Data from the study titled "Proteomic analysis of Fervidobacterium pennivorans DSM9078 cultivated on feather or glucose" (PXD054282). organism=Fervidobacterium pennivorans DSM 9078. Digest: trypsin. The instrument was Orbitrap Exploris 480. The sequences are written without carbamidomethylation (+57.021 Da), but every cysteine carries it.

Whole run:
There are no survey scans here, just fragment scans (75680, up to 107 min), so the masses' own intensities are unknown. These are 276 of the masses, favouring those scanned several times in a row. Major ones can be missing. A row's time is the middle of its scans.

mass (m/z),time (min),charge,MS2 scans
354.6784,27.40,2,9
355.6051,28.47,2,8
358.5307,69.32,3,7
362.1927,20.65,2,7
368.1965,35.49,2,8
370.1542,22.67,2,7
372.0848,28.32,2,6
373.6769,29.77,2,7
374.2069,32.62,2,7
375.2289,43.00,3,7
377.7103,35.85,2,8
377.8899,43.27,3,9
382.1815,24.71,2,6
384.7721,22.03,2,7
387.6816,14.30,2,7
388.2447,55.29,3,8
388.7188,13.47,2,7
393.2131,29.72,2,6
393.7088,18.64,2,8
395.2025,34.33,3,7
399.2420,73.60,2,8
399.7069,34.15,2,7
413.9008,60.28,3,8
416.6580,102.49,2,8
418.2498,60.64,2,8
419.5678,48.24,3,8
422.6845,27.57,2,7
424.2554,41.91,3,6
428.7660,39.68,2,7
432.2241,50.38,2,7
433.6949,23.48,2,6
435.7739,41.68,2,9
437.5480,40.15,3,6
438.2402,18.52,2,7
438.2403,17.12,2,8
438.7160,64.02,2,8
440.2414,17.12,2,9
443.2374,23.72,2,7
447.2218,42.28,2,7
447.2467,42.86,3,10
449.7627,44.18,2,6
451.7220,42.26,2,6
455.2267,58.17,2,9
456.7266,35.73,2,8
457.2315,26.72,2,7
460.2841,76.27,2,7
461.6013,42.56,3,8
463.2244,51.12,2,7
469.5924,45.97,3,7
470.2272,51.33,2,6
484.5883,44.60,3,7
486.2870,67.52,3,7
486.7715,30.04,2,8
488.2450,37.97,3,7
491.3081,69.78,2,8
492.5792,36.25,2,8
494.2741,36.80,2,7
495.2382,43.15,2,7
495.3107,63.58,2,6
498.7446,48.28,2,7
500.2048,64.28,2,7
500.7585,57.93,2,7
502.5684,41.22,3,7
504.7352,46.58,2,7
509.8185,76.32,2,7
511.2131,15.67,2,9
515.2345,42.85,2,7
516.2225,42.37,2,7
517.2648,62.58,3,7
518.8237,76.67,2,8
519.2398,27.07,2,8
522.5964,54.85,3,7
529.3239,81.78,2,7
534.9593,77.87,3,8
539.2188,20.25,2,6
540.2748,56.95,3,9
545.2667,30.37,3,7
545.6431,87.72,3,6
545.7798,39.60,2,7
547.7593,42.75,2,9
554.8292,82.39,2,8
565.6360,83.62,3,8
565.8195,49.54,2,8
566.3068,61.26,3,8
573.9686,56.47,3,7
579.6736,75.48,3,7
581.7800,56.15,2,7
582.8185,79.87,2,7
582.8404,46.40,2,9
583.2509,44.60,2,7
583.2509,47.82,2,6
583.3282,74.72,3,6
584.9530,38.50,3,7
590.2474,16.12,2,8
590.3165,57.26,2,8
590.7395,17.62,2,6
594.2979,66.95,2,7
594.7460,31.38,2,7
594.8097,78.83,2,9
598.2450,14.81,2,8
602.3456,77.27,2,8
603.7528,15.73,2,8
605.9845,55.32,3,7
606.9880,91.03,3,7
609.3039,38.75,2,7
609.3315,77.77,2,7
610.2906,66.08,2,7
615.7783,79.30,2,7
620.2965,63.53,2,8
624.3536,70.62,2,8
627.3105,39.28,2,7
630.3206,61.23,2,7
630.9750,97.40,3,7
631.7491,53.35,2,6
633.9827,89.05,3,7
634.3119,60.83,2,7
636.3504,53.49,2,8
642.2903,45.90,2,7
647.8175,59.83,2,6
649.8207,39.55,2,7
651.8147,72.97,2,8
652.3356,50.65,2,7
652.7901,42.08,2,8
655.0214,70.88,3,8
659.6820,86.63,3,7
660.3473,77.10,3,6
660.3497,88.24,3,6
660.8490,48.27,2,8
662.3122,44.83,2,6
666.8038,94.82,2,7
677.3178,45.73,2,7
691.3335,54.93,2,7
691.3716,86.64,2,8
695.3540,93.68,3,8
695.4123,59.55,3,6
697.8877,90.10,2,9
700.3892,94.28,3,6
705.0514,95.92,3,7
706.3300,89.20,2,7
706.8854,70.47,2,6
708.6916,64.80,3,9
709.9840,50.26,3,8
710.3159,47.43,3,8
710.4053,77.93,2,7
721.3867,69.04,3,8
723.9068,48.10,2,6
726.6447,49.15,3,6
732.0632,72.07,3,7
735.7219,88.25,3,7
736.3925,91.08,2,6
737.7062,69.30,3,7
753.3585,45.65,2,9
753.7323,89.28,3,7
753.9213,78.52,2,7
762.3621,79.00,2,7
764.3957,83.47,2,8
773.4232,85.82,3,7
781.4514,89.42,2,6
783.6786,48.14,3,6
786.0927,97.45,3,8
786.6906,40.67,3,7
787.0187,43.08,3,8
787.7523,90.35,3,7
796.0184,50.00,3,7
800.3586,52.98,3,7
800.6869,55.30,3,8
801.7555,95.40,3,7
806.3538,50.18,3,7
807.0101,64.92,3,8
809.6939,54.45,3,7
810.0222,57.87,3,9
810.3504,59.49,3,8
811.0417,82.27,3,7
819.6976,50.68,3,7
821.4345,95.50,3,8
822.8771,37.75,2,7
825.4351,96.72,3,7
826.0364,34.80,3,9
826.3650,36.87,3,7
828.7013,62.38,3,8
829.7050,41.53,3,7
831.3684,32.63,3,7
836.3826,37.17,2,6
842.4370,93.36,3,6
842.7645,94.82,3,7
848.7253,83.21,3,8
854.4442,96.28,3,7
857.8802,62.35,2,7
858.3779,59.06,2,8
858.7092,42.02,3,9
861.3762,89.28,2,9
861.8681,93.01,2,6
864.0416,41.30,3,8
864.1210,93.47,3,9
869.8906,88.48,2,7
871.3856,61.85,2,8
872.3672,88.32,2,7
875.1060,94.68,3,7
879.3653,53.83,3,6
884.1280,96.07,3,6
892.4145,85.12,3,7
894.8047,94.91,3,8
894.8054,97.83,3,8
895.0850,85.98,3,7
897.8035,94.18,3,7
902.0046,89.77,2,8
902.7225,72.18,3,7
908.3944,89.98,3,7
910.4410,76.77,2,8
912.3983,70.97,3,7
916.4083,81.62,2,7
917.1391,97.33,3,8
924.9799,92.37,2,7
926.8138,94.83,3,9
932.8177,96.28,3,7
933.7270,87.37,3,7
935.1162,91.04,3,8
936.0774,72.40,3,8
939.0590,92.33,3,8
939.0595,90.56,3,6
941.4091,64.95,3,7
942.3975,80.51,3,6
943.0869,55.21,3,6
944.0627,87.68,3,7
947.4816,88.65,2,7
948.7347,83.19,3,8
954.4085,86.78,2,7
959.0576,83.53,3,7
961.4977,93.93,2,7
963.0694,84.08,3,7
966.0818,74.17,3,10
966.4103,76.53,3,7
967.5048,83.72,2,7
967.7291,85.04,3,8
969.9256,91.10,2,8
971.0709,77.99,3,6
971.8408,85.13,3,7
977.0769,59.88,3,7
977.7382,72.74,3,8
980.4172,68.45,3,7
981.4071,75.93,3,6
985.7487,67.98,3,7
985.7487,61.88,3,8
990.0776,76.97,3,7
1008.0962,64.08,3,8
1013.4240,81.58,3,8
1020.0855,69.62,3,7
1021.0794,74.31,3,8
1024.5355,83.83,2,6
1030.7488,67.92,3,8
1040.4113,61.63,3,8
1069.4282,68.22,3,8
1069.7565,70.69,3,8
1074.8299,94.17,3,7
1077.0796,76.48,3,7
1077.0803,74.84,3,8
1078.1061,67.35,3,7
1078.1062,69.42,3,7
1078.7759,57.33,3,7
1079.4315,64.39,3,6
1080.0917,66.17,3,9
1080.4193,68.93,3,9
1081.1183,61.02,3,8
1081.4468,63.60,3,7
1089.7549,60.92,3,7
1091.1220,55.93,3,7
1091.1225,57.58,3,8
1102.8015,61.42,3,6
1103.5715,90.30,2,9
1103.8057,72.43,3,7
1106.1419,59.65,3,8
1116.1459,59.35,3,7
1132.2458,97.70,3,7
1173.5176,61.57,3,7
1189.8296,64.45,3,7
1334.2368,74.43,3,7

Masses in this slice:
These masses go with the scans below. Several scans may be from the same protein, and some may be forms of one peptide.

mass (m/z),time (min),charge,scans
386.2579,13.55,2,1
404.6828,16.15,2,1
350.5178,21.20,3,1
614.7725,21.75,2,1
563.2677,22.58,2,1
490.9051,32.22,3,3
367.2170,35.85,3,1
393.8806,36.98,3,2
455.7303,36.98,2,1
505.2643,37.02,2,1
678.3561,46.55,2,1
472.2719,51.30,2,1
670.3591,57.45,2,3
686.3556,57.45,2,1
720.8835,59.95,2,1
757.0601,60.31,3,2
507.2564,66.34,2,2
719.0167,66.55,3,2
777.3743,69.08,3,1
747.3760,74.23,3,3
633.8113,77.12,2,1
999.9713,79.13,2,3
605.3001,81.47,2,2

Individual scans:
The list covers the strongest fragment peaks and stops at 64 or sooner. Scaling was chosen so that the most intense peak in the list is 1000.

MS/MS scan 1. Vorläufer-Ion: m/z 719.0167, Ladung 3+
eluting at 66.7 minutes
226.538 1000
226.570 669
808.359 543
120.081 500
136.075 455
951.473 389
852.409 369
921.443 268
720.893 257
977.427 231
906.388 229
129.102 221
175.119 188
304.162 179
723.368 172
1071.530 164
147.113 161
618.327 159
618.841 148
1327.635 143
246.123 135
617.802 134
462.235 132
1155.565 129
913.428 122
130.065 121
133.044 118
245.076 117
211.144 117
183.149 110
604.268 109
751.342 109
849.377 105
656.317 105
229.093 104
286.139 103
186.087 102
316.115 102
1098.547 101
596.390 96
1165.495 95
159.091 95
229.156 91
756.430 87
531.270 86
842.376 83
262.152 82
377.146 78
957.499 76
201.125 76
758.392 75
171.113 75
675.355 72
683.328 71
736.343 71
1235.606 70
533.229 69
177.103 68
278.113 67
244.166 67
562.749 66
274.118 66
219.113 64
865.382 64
Candidate sequences: {"RVLNLCSNNYLGFANDER": "99%"}
Protein: 8-amino-7-ketopelargonate synthase (Ferpe_1636, H9UDV1)
Peak identities: 175.119 -> y(1), 304.162 -> y(2), 533.229 -> y(4), 604.268 -> y(5), 751.342 -> y(6), 808.359 -> y(7), 921.443 -> y(8), 596.390 -> b(5), 756.430 -> b(6), 957.499 -> b(8), 1071.530 -> b(9), 617.802 -> b(10)++, 120.081 -> b(2)-NH3++, 133.044 -> immonium C(cam), 136.075 -> immonium Y

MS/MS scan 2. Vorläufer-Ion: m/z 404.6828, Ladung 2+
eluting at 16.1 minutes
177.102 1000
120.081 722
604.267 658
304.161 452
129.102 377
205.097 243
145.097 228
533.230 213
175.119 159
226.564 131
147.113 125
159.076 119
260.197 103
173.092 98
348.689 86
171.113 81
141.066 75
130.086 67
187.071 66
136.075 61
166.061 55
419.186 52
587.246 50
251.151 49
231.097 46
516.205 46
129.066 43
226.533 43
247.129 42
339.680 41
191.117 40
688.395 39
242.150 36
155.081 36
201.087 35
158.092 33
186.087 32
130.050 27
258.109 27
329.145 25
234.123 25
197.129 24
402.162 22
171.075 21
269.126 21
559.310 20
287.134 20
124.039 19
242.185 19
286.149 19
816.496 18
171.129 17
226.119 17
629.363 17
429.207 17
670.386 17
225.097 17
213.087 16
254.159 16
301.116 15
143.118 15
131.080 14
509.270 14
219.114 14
Relative to scan 1, the neutral mass is about 1346.68 Da lighter. Recurring here: that scan's y(1), y(2), y(4) and y(5).
Candidate sequences: {"GFANDER": "99%"}
Protein: 8-amino-7-ketopelargonate synthase (Ferpe_1636, H9UDV1)
Peak identities: 175.119 -> y(1), 304.161 -> y(2), 419.186 -> y(3), 533.230 -> y(4), 604.267 -> y(5), 205.097 -> b(2), 158.092 -> y(1)-NH3, 286.149 -> y(2)-H2O, 287.134 -> y(2)-NH3, 402.162 -> y(3)-NH3, 516.205 -> y(4)-NH3, 587.246 -> y(5)-NH3, 177.102 -> a(2), 186.087 -> internal-AN, 191.117 -> internal-FA-CO, 219.114 -> internal-FA, 301.116 -> internal-AND, 120.081 -> immonium F

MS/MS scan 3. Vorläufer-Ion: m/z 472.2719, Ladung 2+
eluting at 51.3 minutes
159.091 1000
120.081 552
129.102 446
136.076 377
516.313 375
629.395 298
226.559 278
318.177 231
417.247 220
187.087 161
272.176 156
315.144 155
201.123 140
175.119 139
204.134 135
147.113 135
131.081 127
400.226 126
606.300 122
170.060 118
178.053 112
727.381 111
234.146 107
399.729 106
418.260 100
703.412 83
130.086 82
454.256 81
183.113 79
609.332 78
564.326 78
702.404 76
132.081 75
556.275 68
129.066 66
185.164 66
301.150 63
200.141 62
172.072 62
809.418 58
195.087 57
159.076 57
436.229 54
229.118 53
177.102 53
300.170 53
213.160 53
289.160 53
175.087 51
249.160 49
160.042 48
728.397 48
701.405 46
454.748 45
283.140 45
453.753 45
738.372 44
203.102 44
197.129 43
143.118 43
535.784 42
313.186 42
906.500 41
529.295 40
Candidate sequences: {"GAWIVVNGK": "99%"}
Protein: 8-amino-7-ketopelargonate synthase (Ferpe_1636, H9UDV1)
Peak identities: 147.113 -> y(1), 204.134 -> y(2), 318.177 -> y(3), 417.247 -> y(4), 516.313 -> y(5), 629.395 -> y(6), 129.066 -> b(2), 315.144 -> b(3), 129.102 -> y(1)-H2O, 130.086 -> y(1)-NH3, 301.150 -> y(3)-NH3, 399.729 -> y(7)-NH3++, 313.186 -> internal-VVN, 159.091 -> immonium W

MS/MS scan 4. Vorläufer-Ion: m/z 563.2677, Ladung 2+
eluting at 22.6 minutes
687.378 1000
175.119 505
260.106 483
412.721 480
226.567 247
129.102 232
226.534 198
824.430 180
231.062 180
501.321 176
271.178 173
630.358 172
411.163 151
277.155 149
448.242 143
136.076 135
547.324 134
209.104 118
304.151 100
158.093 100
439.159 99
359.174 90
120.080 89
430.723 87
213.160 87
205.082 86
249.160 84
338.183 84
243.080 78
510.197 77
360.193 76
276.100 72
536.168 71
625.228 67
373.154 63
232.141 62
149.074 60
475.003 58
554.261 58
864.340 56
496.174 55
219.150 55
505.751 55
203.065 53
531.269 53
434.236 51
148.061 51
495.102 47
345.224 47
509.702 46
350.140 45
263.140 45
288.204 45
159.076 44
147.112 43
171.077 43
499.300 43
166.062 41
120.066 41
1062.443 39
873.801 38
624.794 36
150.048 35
Candidate sequences: {"DDAHGEGVLGR": "99%"}
Protein: 8-amino-7-ketopelargonate synthase (Ferpe_1636, H9UDV1)
Peak identities: 175.119 -> y(1), 232.141 -> y(2), 345.224 -> y(3), 501.321 -> y(5), 630.358 -> y(6), 687.378 -> y(7), 824.430 -> y(8), 412.721 -> y(8)++, 448.242 -> y(9)++, 505.751 -> y(10)++, 231.062 -> b(2), 439.159 -> b(4), 496.174 -> b(5), 625.228 -> b(6), 158.093 -> y(1)-NH3, 203.065 -> a(2), 411.163 -> a(4), 554.261 -> p-H2O++, 209.104 -> internal-AH, 213.160 -> internal-VL

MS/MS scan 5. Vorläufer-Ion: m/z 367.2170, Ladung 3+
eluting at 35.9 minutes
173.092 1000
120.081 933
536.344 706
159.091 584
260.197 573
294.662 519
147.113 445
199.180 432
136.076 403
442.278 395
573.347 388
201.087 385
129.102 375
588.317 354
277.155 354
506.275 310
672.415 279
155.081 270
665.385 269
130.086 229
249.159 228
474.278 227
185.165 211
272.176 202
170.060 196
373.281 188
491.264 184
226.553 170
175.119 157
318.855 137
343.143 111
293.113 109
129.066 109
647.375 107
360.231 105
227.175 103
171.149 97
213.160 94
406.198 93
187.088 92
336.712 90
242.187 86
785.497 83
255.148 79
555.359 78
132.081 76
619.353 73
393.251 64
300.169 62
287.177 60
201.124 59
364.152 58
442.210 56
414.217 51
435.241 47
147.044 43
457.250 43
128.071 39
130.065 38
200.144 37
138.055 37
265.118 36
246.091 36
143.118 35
Relative to scan 3, this peptide measures about 156.10 Da heavier. The peaks in common include that scan's b(2). Moved by the same mass: that scan's y(2) to 360.231 (y(3) here), y(3) to 474.278 (y(4) here), y(4) to 573.347 (y(5) here), y(5) to 672.415 (y(6) here), y(6) to 785.497 (y(7) here).
Candidate sequences: {"GAWIVVNGKR": "95%"}
Protein: 8-amino-7-ketopelargonate synthase (Ferpe_1636, H9UDV1)
Peak identities: 175.119 -> y(1), 360.231 -> y(3), 474.278 -> y(4), 573.347 -> y(5), 287.177 -> y(5)++, 672.415 -> y(6), 336.712 -> y(6)++, 785.497 -> y(7), 393.251 -> y(7)++, 129.066 -> b(2), 457.250 -> y(4)-NH3, 159.091 -> immonium W

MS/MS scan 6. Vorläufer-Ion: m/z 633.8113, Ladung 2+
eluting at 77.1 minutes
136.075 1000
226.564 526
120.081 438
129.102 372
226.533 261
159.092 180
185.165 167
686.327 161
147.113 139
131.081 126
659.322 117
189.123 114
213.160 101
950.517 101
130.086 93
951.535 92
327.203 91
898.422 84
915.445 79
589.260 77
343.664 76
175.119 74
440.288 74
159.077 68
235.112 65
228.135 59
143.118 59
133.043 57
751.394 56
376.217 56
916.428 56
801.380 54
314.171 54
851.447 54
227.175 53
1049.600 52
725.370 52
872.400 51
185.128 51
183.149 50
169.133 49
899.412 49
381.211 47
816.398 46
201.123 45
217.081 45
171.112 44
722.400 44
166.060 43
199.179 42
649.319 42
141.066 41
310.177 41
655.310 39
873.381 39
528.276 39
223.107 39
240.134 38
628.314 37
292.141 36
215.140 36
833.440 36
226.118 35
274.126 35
Candidate sequences: {"VLNLCSNNYLG": "85%"}
Protein: 8-amino-7-ketopelargonate synthase (Ferpe_1636, H9UDV1)
Peak identities: 189.123 -> y(2), 213.160 -> b(2), 327.203 -> b(3), 440.288 -> b(4), 915.445 -> b(8), 171.112 -> y(2)-H2O, 310.177 -> b(3)-NH3, 898.422 -> b(8)-NH3, 185.165 -> a(2), 133.043 -> immonium C(cam), 136.075 -> immonium Y

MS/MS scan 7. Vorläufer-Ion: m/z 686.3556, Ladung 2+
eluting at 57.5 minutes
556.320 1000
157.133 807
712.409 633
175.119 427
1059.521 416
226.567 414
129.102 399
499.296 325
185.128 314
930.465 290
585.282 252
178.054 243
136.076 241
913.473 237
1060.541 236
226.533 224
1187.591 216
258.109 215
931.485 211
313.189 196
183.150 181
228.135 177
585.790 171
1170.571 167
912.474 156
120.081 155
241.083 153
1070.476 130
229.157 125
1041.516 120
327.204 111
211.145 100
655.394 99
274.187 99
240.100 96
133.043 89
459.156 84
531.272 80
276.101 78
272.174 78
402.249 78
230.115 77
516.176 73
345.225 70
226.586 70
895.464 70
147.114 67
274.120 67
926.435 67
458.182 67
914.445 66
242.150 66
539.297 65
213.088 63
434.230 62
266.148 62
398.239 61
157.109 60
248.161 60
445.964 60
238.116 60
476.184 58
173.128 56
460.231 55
Candidate sequences: {"AIQEW(diox)GVGPGAVR": "90%"}
Protein: 8-amino-7-ketopelargonate synthase (Ferpe_1636, H9UDV1)
Peak identities: 175.119 -> y(1), 274.187 -> y(2), 345.225 -> y(3), 402.249 -> y(4), 499.296 -> y(5), 556.320 -> y(6), 655.394 -> y(7), 712.409 -> y(8), 930.465 -> y(9), 1059.521 -> y(10), 1187.591 -> y(11), 185.128 -> b(2), 313.189 -> b(3), 157.109 -> y(1)-H2O, 539.297 -> y(6)-NH3, 1041.516 -> y(10)-H2O, 1170.571 -> y(11)-NH3, 585.282 -> y(11)-H2O++, 585.790 -> y(11)-NH3++, 157.133 -> a(2), 228.135 -> internal-GAV, 230.115 -> internal-QE-CO, 240.100 -> internal-QE-H2O, 242.150 -> internal-IQ, 258.109 -> internal-QE

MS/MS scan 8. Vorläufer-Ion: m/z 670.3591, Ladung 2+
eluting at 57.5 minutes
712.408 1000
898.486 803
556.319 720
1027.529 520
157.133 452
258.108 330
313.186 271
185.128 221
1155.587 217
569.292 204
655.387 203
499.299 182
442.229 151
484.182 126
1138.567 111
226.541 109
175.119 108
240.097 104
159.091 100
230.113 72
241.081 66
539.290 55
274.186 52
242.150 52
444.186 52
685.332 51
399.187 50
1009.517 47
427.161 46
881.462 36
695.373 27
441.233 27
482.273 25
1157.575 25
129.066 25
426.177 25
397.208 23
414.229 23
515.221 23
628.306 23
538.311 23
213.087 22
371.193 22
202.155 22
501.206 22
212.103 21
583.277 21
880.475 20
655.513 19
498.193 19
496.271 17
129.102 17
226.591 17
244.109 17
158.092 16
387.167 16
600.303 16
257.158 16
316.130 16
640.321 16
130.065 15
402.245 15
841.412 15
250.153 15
Against scan 7, the neutral mass is about 31.99 Da lighter. Recurring here: that scan's b(3), y(1), y(2), y(4), y(5), y(6), y(7) and y(8). Moved by the same mass: scan 7's y(9) to 898.486, y(10) to 1027.529, y(11) to 1155.587.
Candidate sequences: {"AIQEWGVGPGAVR": "99%"}
Protein: 8-amino-7-ketopelargonate synthase (Ferpe_1636, H9UDV1)
Peak identities: 175.119 -> y(1), 274.186 -> y(2), 402.245 -> y(4), 499.299 -> y(5), 556.319 -> y(6), 655.387 -> y(7), 712.408 -> y(8), 898.486 -> y(9), 1027.529 -> y(10), 1155.587 -> y(11), 185.128 -> b(2), 313.186 -> b(3), 442.229 -> b(4), 628.306 -> b(5), 685.332 -> b(6), 841.412 -> b(8), 158.092 -> y(1)-NH3, 257.158 -> y(2)-NH3, 482.273 -> y(5)-NH3, 539.290 -> y(6)-NH3, 881.462 -> y(9)-NH3, 441.233 -> y(9)-NH3++, 1009.517 -> y(10)-H2O, 1138.567 -> y(11)-NH3, 569.292 -> y(11)-H2O++, 157.133 -> a(2), 129.066 -> internal-GA, 212.103 -> internal-GPG, 230.113 -> internal-QE-CO, 240.097 -> internal-QE-H2O, 242.150 -> internal-IQ, 244.109 -> internal-WG, 258.108 -> internal-QE, 316.130 -> internal-EW, 371.193 -> internal-IQE, 426.177 -> internal-QEW-H2O, 444.186 -> internal-QEW, 501.206 -> internal-QEWG, 159.091 -> immonium W

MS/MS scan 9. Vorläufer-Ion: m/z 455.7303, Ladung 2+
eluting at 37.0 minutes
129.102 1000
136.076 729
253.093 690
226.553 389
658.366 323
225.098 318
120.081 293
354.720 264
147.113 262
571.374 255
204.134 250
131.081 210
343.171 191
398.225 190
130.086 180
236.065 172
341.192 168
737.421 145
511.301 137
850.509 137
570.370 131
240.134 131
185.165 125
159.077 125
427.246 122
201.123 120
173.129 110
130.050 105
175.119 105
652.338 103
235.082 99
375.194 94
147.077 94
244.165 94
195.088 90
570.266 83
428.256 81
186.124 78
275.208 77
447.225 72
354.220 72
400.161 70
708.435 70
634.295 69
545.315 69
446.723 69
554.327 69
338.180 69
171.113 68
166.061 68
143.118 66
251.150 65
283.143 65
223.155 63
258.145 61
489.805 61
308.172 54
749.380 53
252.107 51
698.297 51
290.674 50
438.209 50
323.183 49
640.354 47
Candidate sequences: {"DHFGLHGK": "98%"}
Protein: 8-amino-7-ketopelargonate synthase (Ferpe_1636, H9UDV1)
Peak identities: 147.113 -> y(1), 204.134 -> y(2), 341.192 -> y(3), 511.301 -> y(5), 658.366 -> y(6), 253.093 -> b(2), 400.161 -> b(3), 570.266 -> b(5), 129.102 -> y(1)-H2O, 130.086 -> y(1)-NH3, 186.124 -> y(2)-H2O, 323.183 -> y(3)-H2O, 235.082 -> b(2)-H2O, 225.098 -> a(2), 446.723 -> p-H2O++, 308.172 -> internal-GLH, 120.081 -> immonium F, 447.225 -> p-H2O++ 13C

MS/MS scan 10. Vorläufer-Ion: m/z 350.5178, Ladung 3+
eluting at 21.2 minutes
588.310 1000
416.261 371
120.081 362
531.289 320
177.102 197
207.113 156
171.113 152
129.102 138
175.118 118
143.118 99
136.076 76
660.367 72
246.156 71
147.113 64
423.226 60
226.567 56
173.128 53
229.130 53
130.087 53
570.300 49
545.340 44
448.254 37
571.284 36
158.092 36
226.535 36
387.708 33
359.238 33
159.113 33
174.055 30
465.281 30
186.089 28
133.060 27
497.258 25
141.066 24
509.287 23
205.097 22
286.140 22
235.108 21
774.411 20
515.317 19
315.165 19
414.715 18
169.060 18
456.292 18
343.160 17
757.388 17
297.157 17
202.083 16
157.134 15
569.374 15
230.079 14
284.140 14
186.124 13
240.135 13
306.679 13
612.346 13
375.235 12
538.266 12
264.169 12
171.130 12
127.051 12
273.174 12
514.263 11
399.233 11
Compared with scan 2, this peptide measures about 241.18 Da heavier. The peaks in common include scan 2's b(2). Moved by the same mass: that scan's y(2) to 545.340 (y(4) here), y(3) to 660.367 (y(5) here), y(4) to 774.411 (y(6) here).
Candidate sequences: {"GFANDERLK": "80%"}
Protein: 8-amino-7-ketopelargonate synthase (Ferpe_1636, H9UDV1), if the peptide is right
Peak identities: 147.113 -> y(1), 545.340 -> y(4), 273.174 -> y(4)++, 660.367 -> y(5), 774.411 -> y(6), 387.708 -> y(6)++, 423.226 -> y(7)++, 205.097 -> b(2), 129.102 -> y(1)-H2O, 130.087 -> y(1)-NH3, 264.169 -> y(4)-H2O++, 757.388 -> y(6)-NH3, 414.715 -> y(7)-NH3++, 177.102 -> a(2), 399.233 -> internal-ERL, 514.263 -> internal-DERL, 120.081 -> immonium F

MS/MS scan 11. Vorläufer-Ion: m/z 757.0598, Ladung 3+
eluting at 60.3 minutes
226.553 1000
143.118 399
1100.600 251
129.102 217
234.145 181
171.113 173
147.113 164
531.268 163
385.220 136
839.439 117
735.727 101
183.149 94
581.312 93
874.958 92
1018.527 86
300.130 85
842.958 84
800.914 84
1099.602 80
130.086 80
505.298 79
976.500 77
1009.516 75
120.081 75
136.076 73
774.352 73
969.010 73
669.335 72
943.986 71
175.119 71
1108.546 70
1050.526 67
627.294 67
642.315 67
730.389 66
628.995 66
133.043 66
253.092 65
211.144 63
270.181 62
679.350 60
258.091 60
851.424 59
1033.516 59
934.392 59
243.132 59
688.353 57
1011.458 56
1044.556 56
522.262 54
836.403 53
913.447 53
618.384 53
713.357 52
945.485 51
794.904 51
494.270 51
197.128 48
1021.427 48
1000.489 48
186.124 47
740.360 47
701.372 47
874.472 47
Candidate sequences: {"GIVDHFGLHGKVDM(ox)EIGTLSK": "99%"}
Protein: 8-amino-7-ketopelargonate synthase (Ferpe_1636, H9UDV1)
Peak identities: 147.113 -> y(1), 234.145 -> y(2), 505.298 -> y(5), 618.384 -> y(6), 1108.546 -> y(10), 800.914 -> y(15)++, 874.472 -> y(16)++, 1000.489 -> y(18)++, 171.113 -> b(2), 270.181 -> b(3), 522.262 -> b(5), 669.335 -> b(6), 839.439 -> b(8), 976.500 -> b(9), 1033.516 -> b(10), 581.312 -> b(11)++, 688.353 -> b(13)++, 1018.527 -> b(19)++, 129.102 -> y(1)-H2O, 130.086 -> y(1)-NH3, 730.389 -> y(7)-NH3, 945.485 -> y(9)-CH4SO, 1044.556 -> y(10)-CH4SO, 679.350 -> b(13)-H2O++, 1009.516 -> b(19)-H2O++, 143.118 -> a(2), 494.270 -> a(5), 735.727 -> p-CH4SO+++, 120.081 -> immonium F

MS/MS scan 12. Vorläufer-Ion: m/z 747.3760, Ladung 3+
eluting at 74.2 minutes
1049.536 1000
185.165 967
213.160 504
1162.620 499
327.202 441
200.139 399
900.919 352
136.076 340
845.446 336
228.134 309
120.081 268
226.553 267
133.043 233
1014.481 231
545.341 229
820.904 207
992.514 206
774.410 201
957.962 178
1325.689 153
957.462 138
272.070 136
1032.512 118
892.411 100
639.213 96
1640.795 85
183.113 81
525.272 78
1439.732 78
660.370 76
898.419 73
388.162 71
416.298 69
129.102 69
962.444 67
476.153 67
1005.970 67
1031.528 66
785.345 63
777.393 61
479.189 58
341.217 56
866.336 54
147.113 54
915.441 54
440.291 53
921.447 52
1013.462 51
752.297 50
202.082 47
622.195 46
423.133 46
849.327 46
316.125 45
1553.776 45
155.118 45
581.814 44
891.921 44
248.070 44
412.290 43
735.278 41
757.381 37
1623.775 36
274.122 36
Against scan 6, this peptide measures about 973.50 Da heavier. Shared peaks include that scan's b(2), b(3), b(4) and b(8). Shifted by that mass: scan 6's y(2) to 1162.620 (y(10) here).
Candidate sequences: {"VLNLCSNNYLGFANDERLK": "99%"}
Protein: 8-amino-7-ketopelargonate synthase (Ferpe_1636, H9UDV1)
Peak identities: 147.113 -> y(1), 416.298 -> y(3), 545.341 -> y(4), 660.370 -> y(5), 774.410 -> y(6), 845.446 -> y(7), 992.514 -> y(8), 1049.536 -> y(9), 525.272 -> y(9)++, 1162.620 -> y(10), 581.814 -> y(10)++, 1325.689 -> y(11), 1439.732 -> y(12), 1553.776 -> y(13), 777.393 -> y(13)++, 1640.795 -> y(14), 820.904 -> y(14)++, 900.919 -> y(15)++, 957.462 -> y(16)++, 1014.481 -> y(17)++, 213.160 -> b(2), 327.202 -> b(3), 440.291 -> b(4), 915.441 -> b(8), 129.102 -> y(1)-H2O, 200.139 -> y(3)-NH3++, 757.381 -> y(6)-NH3, 1031.528 -> y(9)-H2O, 1032.512 -> y(9)-NH3, 1623.775 -> y(14)-NH3, 891.921 -> y(15)-H2O++, 892.411 -> y(15)-NH3++, 1005.970 -> y(17)-NH3++, 185.165 -> a(2), 412.290 -> a(4), 202.082 -> internal-SN, 228.134 -> internal-LN, 248.070 -> internal-CS, 274.122 -> internal-LC, 316.125 -> internal-SNN, 341.217 -> internal-LNL, 388.162 -> internal-NLC, 476.153 -> internal-CSNN, 479.189 -> internal-SNNY, 120.081 -> immonium F, 133.043 -> immonium C(cam), 136.076 -> immonium Y, 957.962 -> y(16)++ 13C

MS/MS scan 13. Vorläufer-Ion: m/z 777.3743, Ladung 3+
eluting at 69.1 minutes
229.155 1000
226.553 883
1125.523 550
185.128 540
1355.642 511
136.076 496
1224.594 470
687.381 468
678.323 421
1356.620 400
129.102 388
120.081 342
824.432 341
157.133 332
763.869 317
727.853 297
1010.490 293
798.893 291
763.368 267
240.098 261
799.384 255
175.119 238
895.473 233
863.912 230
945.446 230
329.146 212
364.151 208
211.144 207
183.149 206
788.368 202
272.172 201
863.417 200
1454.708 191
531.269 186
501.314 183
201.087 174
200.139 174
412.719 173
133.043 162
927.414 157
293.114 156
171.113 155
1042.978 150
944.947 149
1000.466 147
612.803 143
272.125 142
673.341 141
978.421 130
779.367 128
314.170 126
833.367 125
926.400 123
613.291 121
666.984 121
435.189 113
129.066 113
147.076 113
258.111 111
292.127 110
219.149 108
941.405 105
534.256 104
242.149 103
Against scan 4, this peptide measures about 1204.58 Da heavier. The peaks in common include scan 4's y(1), y(5), y(7), y(8) and y(8)++.
Candidate sequences: {"LAEQYEAAVMVDDAHGEGVLGR": "99%"}
Protein: 8-amino-7-ketopelargonate synthase (Ferpe_1636, H9UDV1)
Peak identities: 175.119 -> y(1), 501.314 -> y(5), 687.381 -> y(7), 824.432 -> y(8), 412.719 -> y(8)++, 895.473 -> y(9), 1010.490 -> y(10), 1125.523 -> y(11), 1224.594 -> y(12), 612.803 -> y(12)++, 1355.642 -> y(13), 678.323 -> y(13)++, 1454.708 -> y(14), 727.853 -> y(14)++, 763.368 -> y(15)++, 798.893 -> y(16)++, 863.417 -> y(17)++, 944.947 -> y(18)++, 185.128 -> b(2), 314.170 -> b(3), 1000.466 -> y(19)-NH3++, 157.133 -> a(2), 171.113 -> internal-AV, 201.087 -> internal-AE, 240.098 -> internal-EQ-H2O, 242.149 -> internal-AAV, 258.111 -> internal-EQ, 272.125 -> internal-EAA, 292.127 -> internal-QY, 293.114 -> internal-YE, 329.146 -> internal-AEQ, 364.151 -> internal-YEA, 435.189 -> internal-YEAA, 136.076 -> immonium Y, 763.869 -> y(15)++ 13C, 863.912 -> y(17)++ 13C, 945.446 -> y(18)++ 13C

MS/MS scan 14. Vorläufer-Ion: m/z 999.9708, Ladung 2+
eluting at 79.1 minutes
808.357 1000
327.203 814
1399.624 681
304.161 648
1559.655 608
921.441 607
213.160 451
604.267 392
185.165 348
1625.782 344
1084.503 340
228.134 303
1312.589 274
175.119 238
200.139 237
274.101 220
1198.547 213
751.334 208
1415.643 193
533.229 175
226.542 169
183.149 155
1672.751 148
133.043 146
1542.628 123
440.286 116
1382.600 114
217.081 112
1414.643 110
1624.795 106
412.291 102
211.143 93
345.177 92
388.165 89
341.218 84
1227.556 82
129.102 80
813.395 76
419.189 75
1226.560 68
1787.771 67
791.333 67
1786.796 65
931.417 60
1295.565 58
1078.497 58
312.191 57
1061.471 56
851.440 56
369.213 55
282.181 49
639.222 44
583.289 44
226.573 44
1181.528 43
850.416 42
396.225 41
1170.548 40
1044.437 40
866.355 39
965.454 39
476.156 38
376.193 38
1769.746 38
Compared with scan 1, the neutral mass is about 156.10 Da lighter. The peaks in common include scan 1's y(1), y(2), y(4), y(5), y(6), y(7) and y(8). Moved by the same mass: that scan's b(5) to 440.286 (b(4) here).
Candidate sequences: {"VLNLCSNNYLGFANDER": "99%"}
Protein: 8-amino-7-ketopelargonate synthase (Ferpe_1636, H9UDV1)
Peak identities: 175.119 -> y(1), 304.161 -> y(2), 419.189 -> y(3), 533.229 -> y(4), 604.267 -> y(5), 751.334 -> y(6), 808.357 -> y(7), 921.441 -> y(8), 1084.503 -> y(9), 1198.547 -> y(10), 1312.589 -> y(11), 1399.624 -> y(12), 1559.655 -> y(13), 213.160 -> b(2), 327.203 -> b(3), 440.286 -> b(4), 1078.497 -> b(9), 791.333 -> y(7)-NH3, 1181.528 -> y(10)-NH3, 1295.565 -> y(11)-NH3, 1382.600 -> y(12)-NH3, 1542.628 -> y(13)-NH3, 1769.746 -> y(15)-NH3, 583.289 -> b(5)-NH3, 1061.471 -> b(9)-NH3, 185.165 -> a(2), 412.291 -> a(4), 200.139 -> internal-LN-CO, 228.134 -> internal-LN, 341.218 -> internal-LNL, 388.165 -> internal-NLC, 476.156 -> internal-CSNN, 133.043 -> immonium C(cam)

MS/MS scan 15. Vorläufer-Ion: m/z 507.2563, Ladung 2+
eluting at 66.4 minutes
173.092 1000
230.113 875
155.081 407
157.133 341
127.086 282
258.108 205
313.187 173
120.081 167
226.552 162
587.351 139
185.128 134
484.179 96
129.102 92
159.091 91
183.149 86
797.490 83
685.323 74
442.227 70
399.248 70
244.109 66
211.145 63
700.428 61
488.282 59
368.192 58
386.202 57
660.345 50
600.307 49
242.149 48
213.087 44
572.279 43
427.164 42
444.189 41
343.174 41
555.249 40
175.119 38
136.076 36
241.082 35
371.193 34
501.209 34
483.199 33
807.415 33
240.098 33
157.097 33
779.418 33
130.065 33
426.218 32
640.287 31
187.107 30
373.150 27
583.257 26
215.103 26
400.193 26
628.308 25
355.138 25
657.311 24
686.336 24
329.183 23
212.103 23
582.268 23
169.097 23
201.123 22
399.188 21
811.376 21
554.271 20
Compared with scan 8, the neutral mass is about 326.21 Da lighter. Recurring here: that scan's b(2), b(3), b(4), b(5) and b(6). Moved by the same mass: scan 8's y(5) to 173.092 (y(2) here), y(6) to 230.113 (y(3) here), y(7) to 329.183 (y(4) here), y(8) to 386.202 (y(5) here), y(9) to 572.279 (y(6) here).
Candidate sequences: {"AIQEWGVGPG": "99%"}
Protein: 8-amino-7-ketopelargonate synthase (Ferpe_1636, H9UDV1)
Peak identities: 173.092 -> y(2), 230.113 -> y(3), 329.183 -> y(4), 386.202 -> y(5), 572.279 -> y(6), 185.128 -> b(2), 313.187 -> b(3), 442.227 -> b(4), 628.308 -> b(5), 685.323 -> b(6), 155.081 -> y(2)-H2O, 212.103 -> y(3)-H2O, 811.376 -> y(8)-H2O, 157.133 -> a(2), 129.102 -> internal-GV-CO, 157.097 -> internal-GV, 240.098 -> internal-QE-H2O, 242.149 -> internal-IQ, 244.109 -> internal-WG, 258.108 -> internal-QE, 343.174 -> internal-WGV, 355.138 -> internal-EWG-H2O, 371.193 -> internal-IQE, 373.150 -> internal-EWG, 444.189 -> internal-QEW, 501.209 -> internal-QEWG, 159.091 -> immonium W

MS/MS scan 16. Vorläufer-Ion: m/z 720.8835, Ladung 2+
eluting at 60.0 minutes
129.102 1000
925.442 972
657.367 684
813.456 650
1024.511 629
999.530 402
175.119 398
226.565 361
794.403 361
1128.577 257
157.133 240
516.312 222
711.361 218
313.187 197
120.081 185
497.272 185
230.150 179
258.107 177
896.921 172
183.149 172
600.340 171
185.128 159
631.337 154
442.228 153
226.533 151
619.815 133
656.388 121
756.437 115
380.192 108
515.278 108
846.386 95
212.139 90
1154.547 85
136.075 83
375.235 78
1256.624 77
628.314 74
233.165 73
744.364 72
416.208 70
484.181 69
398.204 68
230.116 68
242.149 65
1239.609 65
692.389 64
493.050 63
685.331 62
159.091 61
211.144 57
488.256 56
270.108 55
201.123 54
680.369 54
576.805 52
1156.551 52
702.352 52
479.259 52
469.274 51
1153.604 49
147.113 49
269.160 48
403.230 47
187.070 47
Compared with scan 8, the neutral mass is about 101.05 Da heavier. Shared peaks include that scan's b(2), b(3), b(4), b(5) and b(6). Moved by the same mass: scan 8's y(2) to 375.235 (y(3) here), y(5) to 600.340 (y(6) here), y(6) to 657.367 (y(7) here), y(7) to 756.437 (y(8) here), y(8) to 813.456 (y(9) here).
Candidate sequences: {"AIQEWGVGPGAVRT": "99%"}
Protein: 8-amino-7-ketopelargonate synthase (Ferpe_1636, H9UDV1)
Peak identities: 375.235 -> y(3), 600.340 -> y(6), 657.367 -> y(7), 756.437 -> y(8), 813.456 -> y(9), 999.530 -> y(10), 1128.577 -> y(11), 1256.624 -> y(12), 185.128 -> b(2), 313.187 -> b(3), 442.228 -> b(4), 628.314 -> b(5), 685.331 -> b(6), 1239.609 -> y(12)-NH3, 619.815 -> y(12)-H2O++, 157.133 -> a(2), 159.091 -> immonium W

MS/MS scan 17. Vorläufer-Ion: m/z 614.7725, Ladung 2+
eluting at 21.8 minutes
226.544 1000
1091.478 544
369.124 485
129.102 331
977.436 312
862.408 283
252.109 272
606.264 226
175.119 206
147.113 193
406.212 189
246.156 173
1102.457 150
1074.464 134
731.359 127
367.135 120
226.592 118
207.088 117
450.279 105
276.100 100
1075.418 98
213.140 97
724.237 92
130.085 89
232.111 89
Candidate sequences: {"HNDMNELEAR": "99%"}
Protein: 8-amino-7-ketopelargonate synthase (Ferpe_1636, H9UDV1)
Peak identities: 175.119 -> y(1), 246.156 -> y(2), 862.408 -> y(7), 977.436 -> y(8), 1091.478 -> y(9), 252.109 -> b(2), 367.135 -> b(3), 724.237 -> b(6)-NH3, 606.264 -> p-NH3++

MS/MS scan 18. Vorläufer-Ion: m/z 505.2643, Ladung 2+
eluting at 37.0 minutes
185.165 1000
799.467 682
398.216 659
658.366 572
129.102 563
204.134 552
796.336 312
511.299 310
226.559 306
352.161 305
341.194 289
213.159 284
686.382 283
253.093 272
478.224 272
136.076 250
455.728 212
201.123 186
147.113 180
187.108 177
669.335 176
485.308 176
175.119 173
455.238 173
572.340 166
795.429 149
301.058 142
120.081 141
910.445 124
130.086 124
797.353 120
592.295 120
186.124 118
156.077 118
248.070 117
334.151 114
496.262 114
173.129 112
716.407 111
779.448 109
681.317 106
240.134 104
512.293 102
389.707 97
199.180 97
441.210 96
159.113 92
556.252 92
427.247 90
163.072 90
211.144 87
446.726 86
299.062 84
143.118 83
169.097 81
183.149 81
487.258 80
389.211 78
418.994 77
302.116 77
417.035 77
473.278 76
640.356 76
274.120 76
Relative to scan 9, the neutral mass is about 99.07 Da heavier. Shared peaks include that scan's y(1), y(2), y(3), y(5) and y(6). Shifted by that mass: scan 9's b(2) to 352.161 (b(3) here), b(5) to 669.335 (b(6) here).
Candidate sequences: {"VDHFGLHGK": "99%"}
Protein: 8-amino-7-ketopelargonate synthase (Ferpe_1636, H9UDV1)
Peak identities: 147.113 -> y(1), 204.134 -> y(2), 341.194 -> y(3), 511.299 -> y(5), 658.366 -> y(6), 795.429 -> y(7), 398.216 -> y(7)++, 910.445 -> y(8), 455.728 -> y(8)++, 352.161 -> b(3), 556.252 -> b(5), 669.335 -> b(6), 129.102 -> y(1)-H2O, 130.086 -> y(1)-NH3, 186.124 -> y(2)-H2O, 389.707 -> y(7)-NH3++, 446.726 -> y(8)-H2O++, 334.151 -> b(3)-H2O, 187.108 -> a(2), 496.262 -> p-H2O++, 455.238 -> internal-HFGL, 120.081 -> immonium F

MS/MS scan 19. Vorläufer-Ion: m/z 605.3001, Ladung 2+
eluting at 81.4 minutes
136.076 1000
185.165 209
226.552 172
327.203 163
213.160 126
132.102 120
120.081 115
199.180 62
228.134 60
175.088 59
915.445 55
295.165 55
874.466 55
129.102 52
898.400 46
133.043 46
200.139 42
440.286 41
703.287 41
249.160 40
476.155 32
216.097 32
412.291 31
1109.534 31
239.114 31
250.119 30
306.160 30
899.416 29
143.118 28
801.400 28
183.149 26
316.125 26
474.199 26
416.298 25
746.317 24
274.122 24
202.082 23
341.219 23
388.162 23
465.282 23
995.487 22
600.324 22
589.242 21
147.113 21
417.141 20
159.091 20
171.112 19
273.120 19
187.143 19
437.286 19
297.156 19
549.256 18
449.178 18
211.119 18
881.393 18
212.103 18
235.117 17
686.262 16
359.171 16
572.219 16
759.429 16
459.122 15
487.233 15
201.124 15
Against scan 6, the neutral mass is about 57.02 Da lighter. Shared peaks include scan 6's b(2), b(3), b(4) and b(8). Moved by the same mass: that scan's y(2) to 132.102 (y(1) here).
Candidate sequences: {"VLNLCSNNYL": "99%"}
Protein: 8-amino-7-ketopelargonate synthase (Ferpe_1636, H9UDV1)
Peak identities: 132.102 -> y(1), 295.165 -> y(2), 213.160 -> b(2), 327.203 -> b(3), 440.286 -> b(4), 600.324 -> b(5), 801.400 -> b(7), 915.445 -> b(8), 898.400 -> b(8)-NH3, 185.165 -> a(2), 412.291 -> a(4), 200.139 -> internal-LN-CO, 202.082 -> internal-SN, 228.134 -> internal-LN, 274.122 -> internal-LC, 316.125 -> internal-SNN, 341.219 -> internal-LNL, 388.162 -> internal-NLC, 476.155 -> internal-CSNN, 133.043 -> immonium C(cam), 136.076 -> immonium Y

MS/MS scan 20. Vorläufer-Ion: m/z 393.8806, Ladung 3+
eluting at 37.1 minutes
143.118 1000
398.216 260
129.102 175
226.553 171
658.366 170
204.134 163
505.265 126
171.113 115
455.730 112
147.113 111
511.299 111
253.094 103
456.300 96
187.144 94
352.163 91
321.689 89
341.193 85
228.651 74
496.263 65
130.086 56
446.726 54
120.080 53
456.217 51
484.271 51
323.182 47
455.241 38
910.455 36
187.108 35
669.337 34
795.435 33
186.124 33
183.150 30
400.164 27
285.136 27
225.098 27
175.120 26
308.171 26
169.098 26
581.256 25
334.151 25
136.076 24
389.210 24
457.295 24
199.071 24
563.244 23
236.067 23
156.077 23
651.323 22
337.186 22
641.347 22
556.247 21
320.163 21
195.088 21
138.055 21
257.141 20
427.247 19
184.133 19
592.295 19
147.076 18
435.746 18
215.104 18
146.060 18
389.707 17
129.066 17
Against scan 18, this peptide measures about 170.11 Da heavier. Recurring here: that scan's y(1), y(2), y(3), y(5), y(6), y(7)++, y(8) and y(8)++.
Candidate sequences: {"GIVDHFGLHGK": "99%"}
Protein: 8-amino-7-ketopelargonate synthase (Ferpe_1636, H9UDV1)
Peak identities: 147.113 -> y(1), 204.134 -> y(2), 341.193 -> y(3), 511.299 -> y(5), 658.366 -> y(6), 398.216 -> y(7)++, 910.455 -> y(8), 455.730 -> y(8)++, 505.265 -> y(9)++, 171.113 -> b(2), 669.337 -> b(6), 129.102 -> y(1)-H2O, 130.086 -> y(1)-NH3, 186.124 -> y(2)-H2O, 187.108 -> y(2)-NH3, 323.182 -> y(3)-H2O, 641.347 -> y(6)-NH3, 389.707 -> y(7)-NH3++, 446.726 -> y(8)-H2O++, 496.263 -> y(9)-H2O++, 651.323 -> b(6)-H2O, 143.118 -> a(2), 195.088 -> internal-HG, 215.104 -> internal-VD, 225.098 -> internal-DH-CO, 253.094 -> internal-DH, 257.141 -> internal-HF-CO, 285.136 -> internal-HF, 308.171 -> internal-GLH, 352.163 -> internal-VDH, 400.164 -> internal-DHF, 455.241 -> internal-HFGL, 120.080 -> immonium F

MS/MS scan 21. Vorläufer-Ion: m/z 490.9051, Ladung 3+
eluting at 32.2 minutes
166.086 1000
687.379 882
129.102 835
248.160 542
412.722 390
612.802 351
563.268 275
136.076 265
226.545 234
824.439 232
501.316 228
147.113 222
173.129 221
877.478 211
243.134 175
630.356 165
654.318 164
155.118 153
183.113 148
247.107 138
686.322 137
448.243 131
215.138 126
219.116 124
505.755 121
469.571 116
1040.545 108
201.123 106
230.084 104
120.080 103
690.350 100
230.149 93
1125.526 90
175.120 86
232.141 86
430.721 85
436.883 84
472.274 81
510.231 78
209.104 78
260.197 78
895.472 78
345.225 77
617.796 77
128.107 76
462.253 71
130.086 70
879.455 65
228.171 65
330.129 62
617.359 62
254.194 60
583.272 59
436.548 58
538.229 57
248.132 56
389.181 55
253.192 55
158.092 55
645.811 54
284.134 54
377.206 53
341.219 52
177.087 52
Against scan 4, this peptide measures about 345.17 Da heavier. Recurring here: scan 4's y(3), y(5), y(6), y(7), y(8), y(8)++, y(9)++ and y(10)++.
Candidate sequences: {"VM(ox)VDDAHGEGVLGR": "99%"}
Protein: 8-amino-7-ketopelargonate synthase (Ferpe_1636, H9UDV1)
Peak identities: 175.120 -> y(1), 232.141 -> y(2), 345.225 -> y(3), 501.316 -> y(5), 630.356 -> y(6), 687.379 -> y(7), 824.439 -> y(8), 412.722 -> y(8)++, 895.472 -> y(9), 448.243 -> y(9)++, 505.755 -> y(10)++, 1125.526 -> y(11), 563.268 -> y(11)++, 612.802 -> y(12)++, 686.322 -> y(13)++, 158.092 -> y(1)-NH3, 654.318 -> y(13)-CH4SO++, 183.113 -> b(2)-CH4SO, 583.272 -> b(6)-CH4SO, 219.116 -> a(2), 469.571 -> p-CH4SO+++, 330.129 -> internal-VDD

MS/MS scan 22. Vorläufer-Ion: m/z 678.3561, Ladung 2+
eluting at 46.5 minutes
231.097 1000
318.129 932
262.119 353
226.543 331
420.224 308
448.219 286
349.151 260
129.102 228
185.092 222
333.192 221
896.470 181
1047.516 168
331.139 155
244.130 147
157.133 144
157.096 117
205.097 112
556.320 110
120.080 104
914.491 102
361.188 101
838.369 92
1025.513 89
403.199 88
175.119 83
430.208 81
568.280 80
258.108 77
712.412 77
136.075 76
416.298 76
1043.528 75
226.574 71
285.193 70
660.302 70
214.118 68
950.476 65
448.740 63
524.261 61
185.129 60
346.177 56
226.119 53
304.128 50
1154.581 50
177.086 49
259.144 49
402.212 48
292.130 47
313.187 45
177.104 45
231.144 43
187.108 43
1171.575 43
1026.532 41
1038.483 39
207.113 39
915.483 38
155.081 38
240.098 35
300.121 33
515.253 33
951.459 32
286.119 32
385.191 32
Candidate sequences: {"AIQEW(ox)GVGPGAVR": "40%"}
Protein: 8-amino-7-ketopelargonate synthase (Ferpe_1636, H9UDV1), if the peptide is right
Peak identities: 175.119 -> y(1), 556.320 -> y(6), 712.412 -> y(8), 914.491 -> y(9), 1043.528 -> y(10), 185.129 -> b(2), 313.187 -> b(3), 1025.513 -> y(10)-H2O, 157.133 -> a(2), 285.193 -> a(3)

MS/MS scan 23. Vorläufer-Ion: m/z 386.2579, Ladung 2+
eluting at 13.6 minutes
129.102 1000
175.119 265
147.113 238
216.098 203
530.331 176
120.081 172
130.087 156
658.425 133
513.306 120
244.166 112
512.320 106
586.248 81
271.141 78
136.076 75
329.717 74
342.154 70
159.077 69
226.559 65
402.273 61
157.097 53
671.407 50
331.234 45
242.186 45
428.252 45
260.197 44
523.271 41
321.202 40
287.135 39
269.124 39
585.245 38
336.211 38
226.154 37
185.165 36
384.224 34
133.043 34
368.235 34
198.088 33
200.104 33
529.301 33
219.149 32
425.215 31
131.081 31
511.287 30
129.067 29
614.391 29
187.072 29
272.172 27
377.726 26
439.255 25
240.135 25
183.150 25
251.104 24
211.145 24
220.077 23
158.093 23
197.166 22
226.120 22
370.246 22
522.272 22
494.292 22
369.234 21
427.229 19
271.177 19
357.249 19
Candidate sequences: {"LKQAAIK": "99%"}
Protein: 8-amino-7-ketopelargonate synthase (Ferpe_1636, H9UDV1)
Peak identities: 147.113 -> y(1), 260.197 -> y(2), 331.234 -> y(3), 402.273 -> y(4), 530.331 -> y(5), 658.425 -> y(6), 329.717 -> y(6)++, 242.186 -> b(2), 370.246 -> b(3), 512.320 -> b(5), 129.102 -> y(1)-H2O, 130.087 -> y(1)-NH3, 513.306 -> y(5)-NH3, 321.202 -> y(6)-NH3++, 271.141 -> internal-QAA, 384.224 -> internal-QAAI

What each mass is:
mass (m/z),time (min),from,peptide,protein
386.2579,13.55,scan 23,LKQAAIK,8-amino-7-ketopelargonate synthase (H9UDV1)
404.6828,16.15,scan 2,GFANDER,8-amino-7-ketopelargonate synthase (H9UDV1)
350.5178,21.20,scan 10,GFANDERLK (uncertain),"8-amino-7-ketopelargonate synthase (H9UDV1), if the peptide is right"
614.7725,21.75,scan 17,HNDMNELEAR,8-amino-7-ketopelargonate synthase (H9UDV1)
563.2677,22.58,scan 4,DDAHGEGVLGR,8-amino-7-ketopelargonate synthase (H9UDV1)
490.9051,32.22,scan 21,VM(ox)VDDAHGEGVLGR,8-amino-7-ketopelargonate synthase (H9UDV1)
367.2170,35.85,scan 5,GAWIVVNGKR,8-amino-7-ketopelargonate synthase (H9UDV1)
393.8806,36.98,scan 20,GIVDHFGLHGK,8-amino-7-ketopelargonate synthase (H9UDV1)
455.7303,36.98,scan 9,DHFGLHGK,8-amino-7-ketopelargonate synthase (H9UDV1)
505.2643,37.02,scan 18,VDHFGLHGK,8-amino-7-ketopelargonate synthase (H9UDV1)
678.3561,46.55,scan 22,AIQEW(ox)GVGPGAVR (only a guess),"8-amino-7-ketopelargonate synthase (H9UDV1), if the peptide is right"
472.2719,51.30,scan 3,GAWIVVNGK,8-amino-7-ketopelargonate synthase (H9UDV1)
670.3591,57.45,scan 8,AIQEWGVGPGAVR,8-amino-7-ketopelargonate synthase (H9UDV1)
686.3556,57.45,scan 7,AIQEW(diox)GVGPGAVR,8-amino-7-ketopelargonate synthase (H9UDV1)
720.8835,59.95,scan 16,AIQEWGVGPGAVRT,8-amino-7-ketopelargonate synthase (H9UDV1)
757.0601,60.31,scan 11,GIVDHFGLHGKVDM(ox)EIGTLSK,8-amino-7-ketopelargonate synthase (H9UDV1)
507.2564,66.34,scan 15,AIQEWGVGPG,8-amino-7-ketopelargonate synthase (H9UDV1)
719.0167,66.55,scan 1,RVLNLCSNNYLGFANDER,8-amino-7-ketopelargonate synthase (H9UDV1)
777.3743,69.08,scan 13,LAEQYEAAVMVDDAHGEGVLGR,8-amino-7-ketopelargonate synthase (H9UDV1)
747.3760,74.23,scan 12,VLNLCSNNYLGFANDERLK,8-amino-7-ketopelargonate synthase (H9UDV1)
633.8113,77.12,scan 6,VLNLCSNNYLG,8-amino-7-ketopelargonate synthase (H9UDV1)
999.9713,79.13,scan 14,VLNLCSNNYLGFANDER,8-amino-7-ketopelargonate synthase (H9UDV1)
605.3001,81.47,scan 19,VLNLCSNNYL,8-amino-7-ketopelargonate synthase (H9UDV1)

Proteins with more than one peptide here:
- Scans 1, 2, 3, 4, 5, 6, 7, 8, 9, 11, 12, 13, 14, 15, 16, 17, 18, 19, 20, 21 and 23: 20 peptides of 8-amino-7-ketopelargonate synthase (Ferpe_1636, H9UDV1). These scans cover residues 31-78, 153-162, 198-219 and 223-243 of its 395 residues. Scans 10 and 22 may belong here too.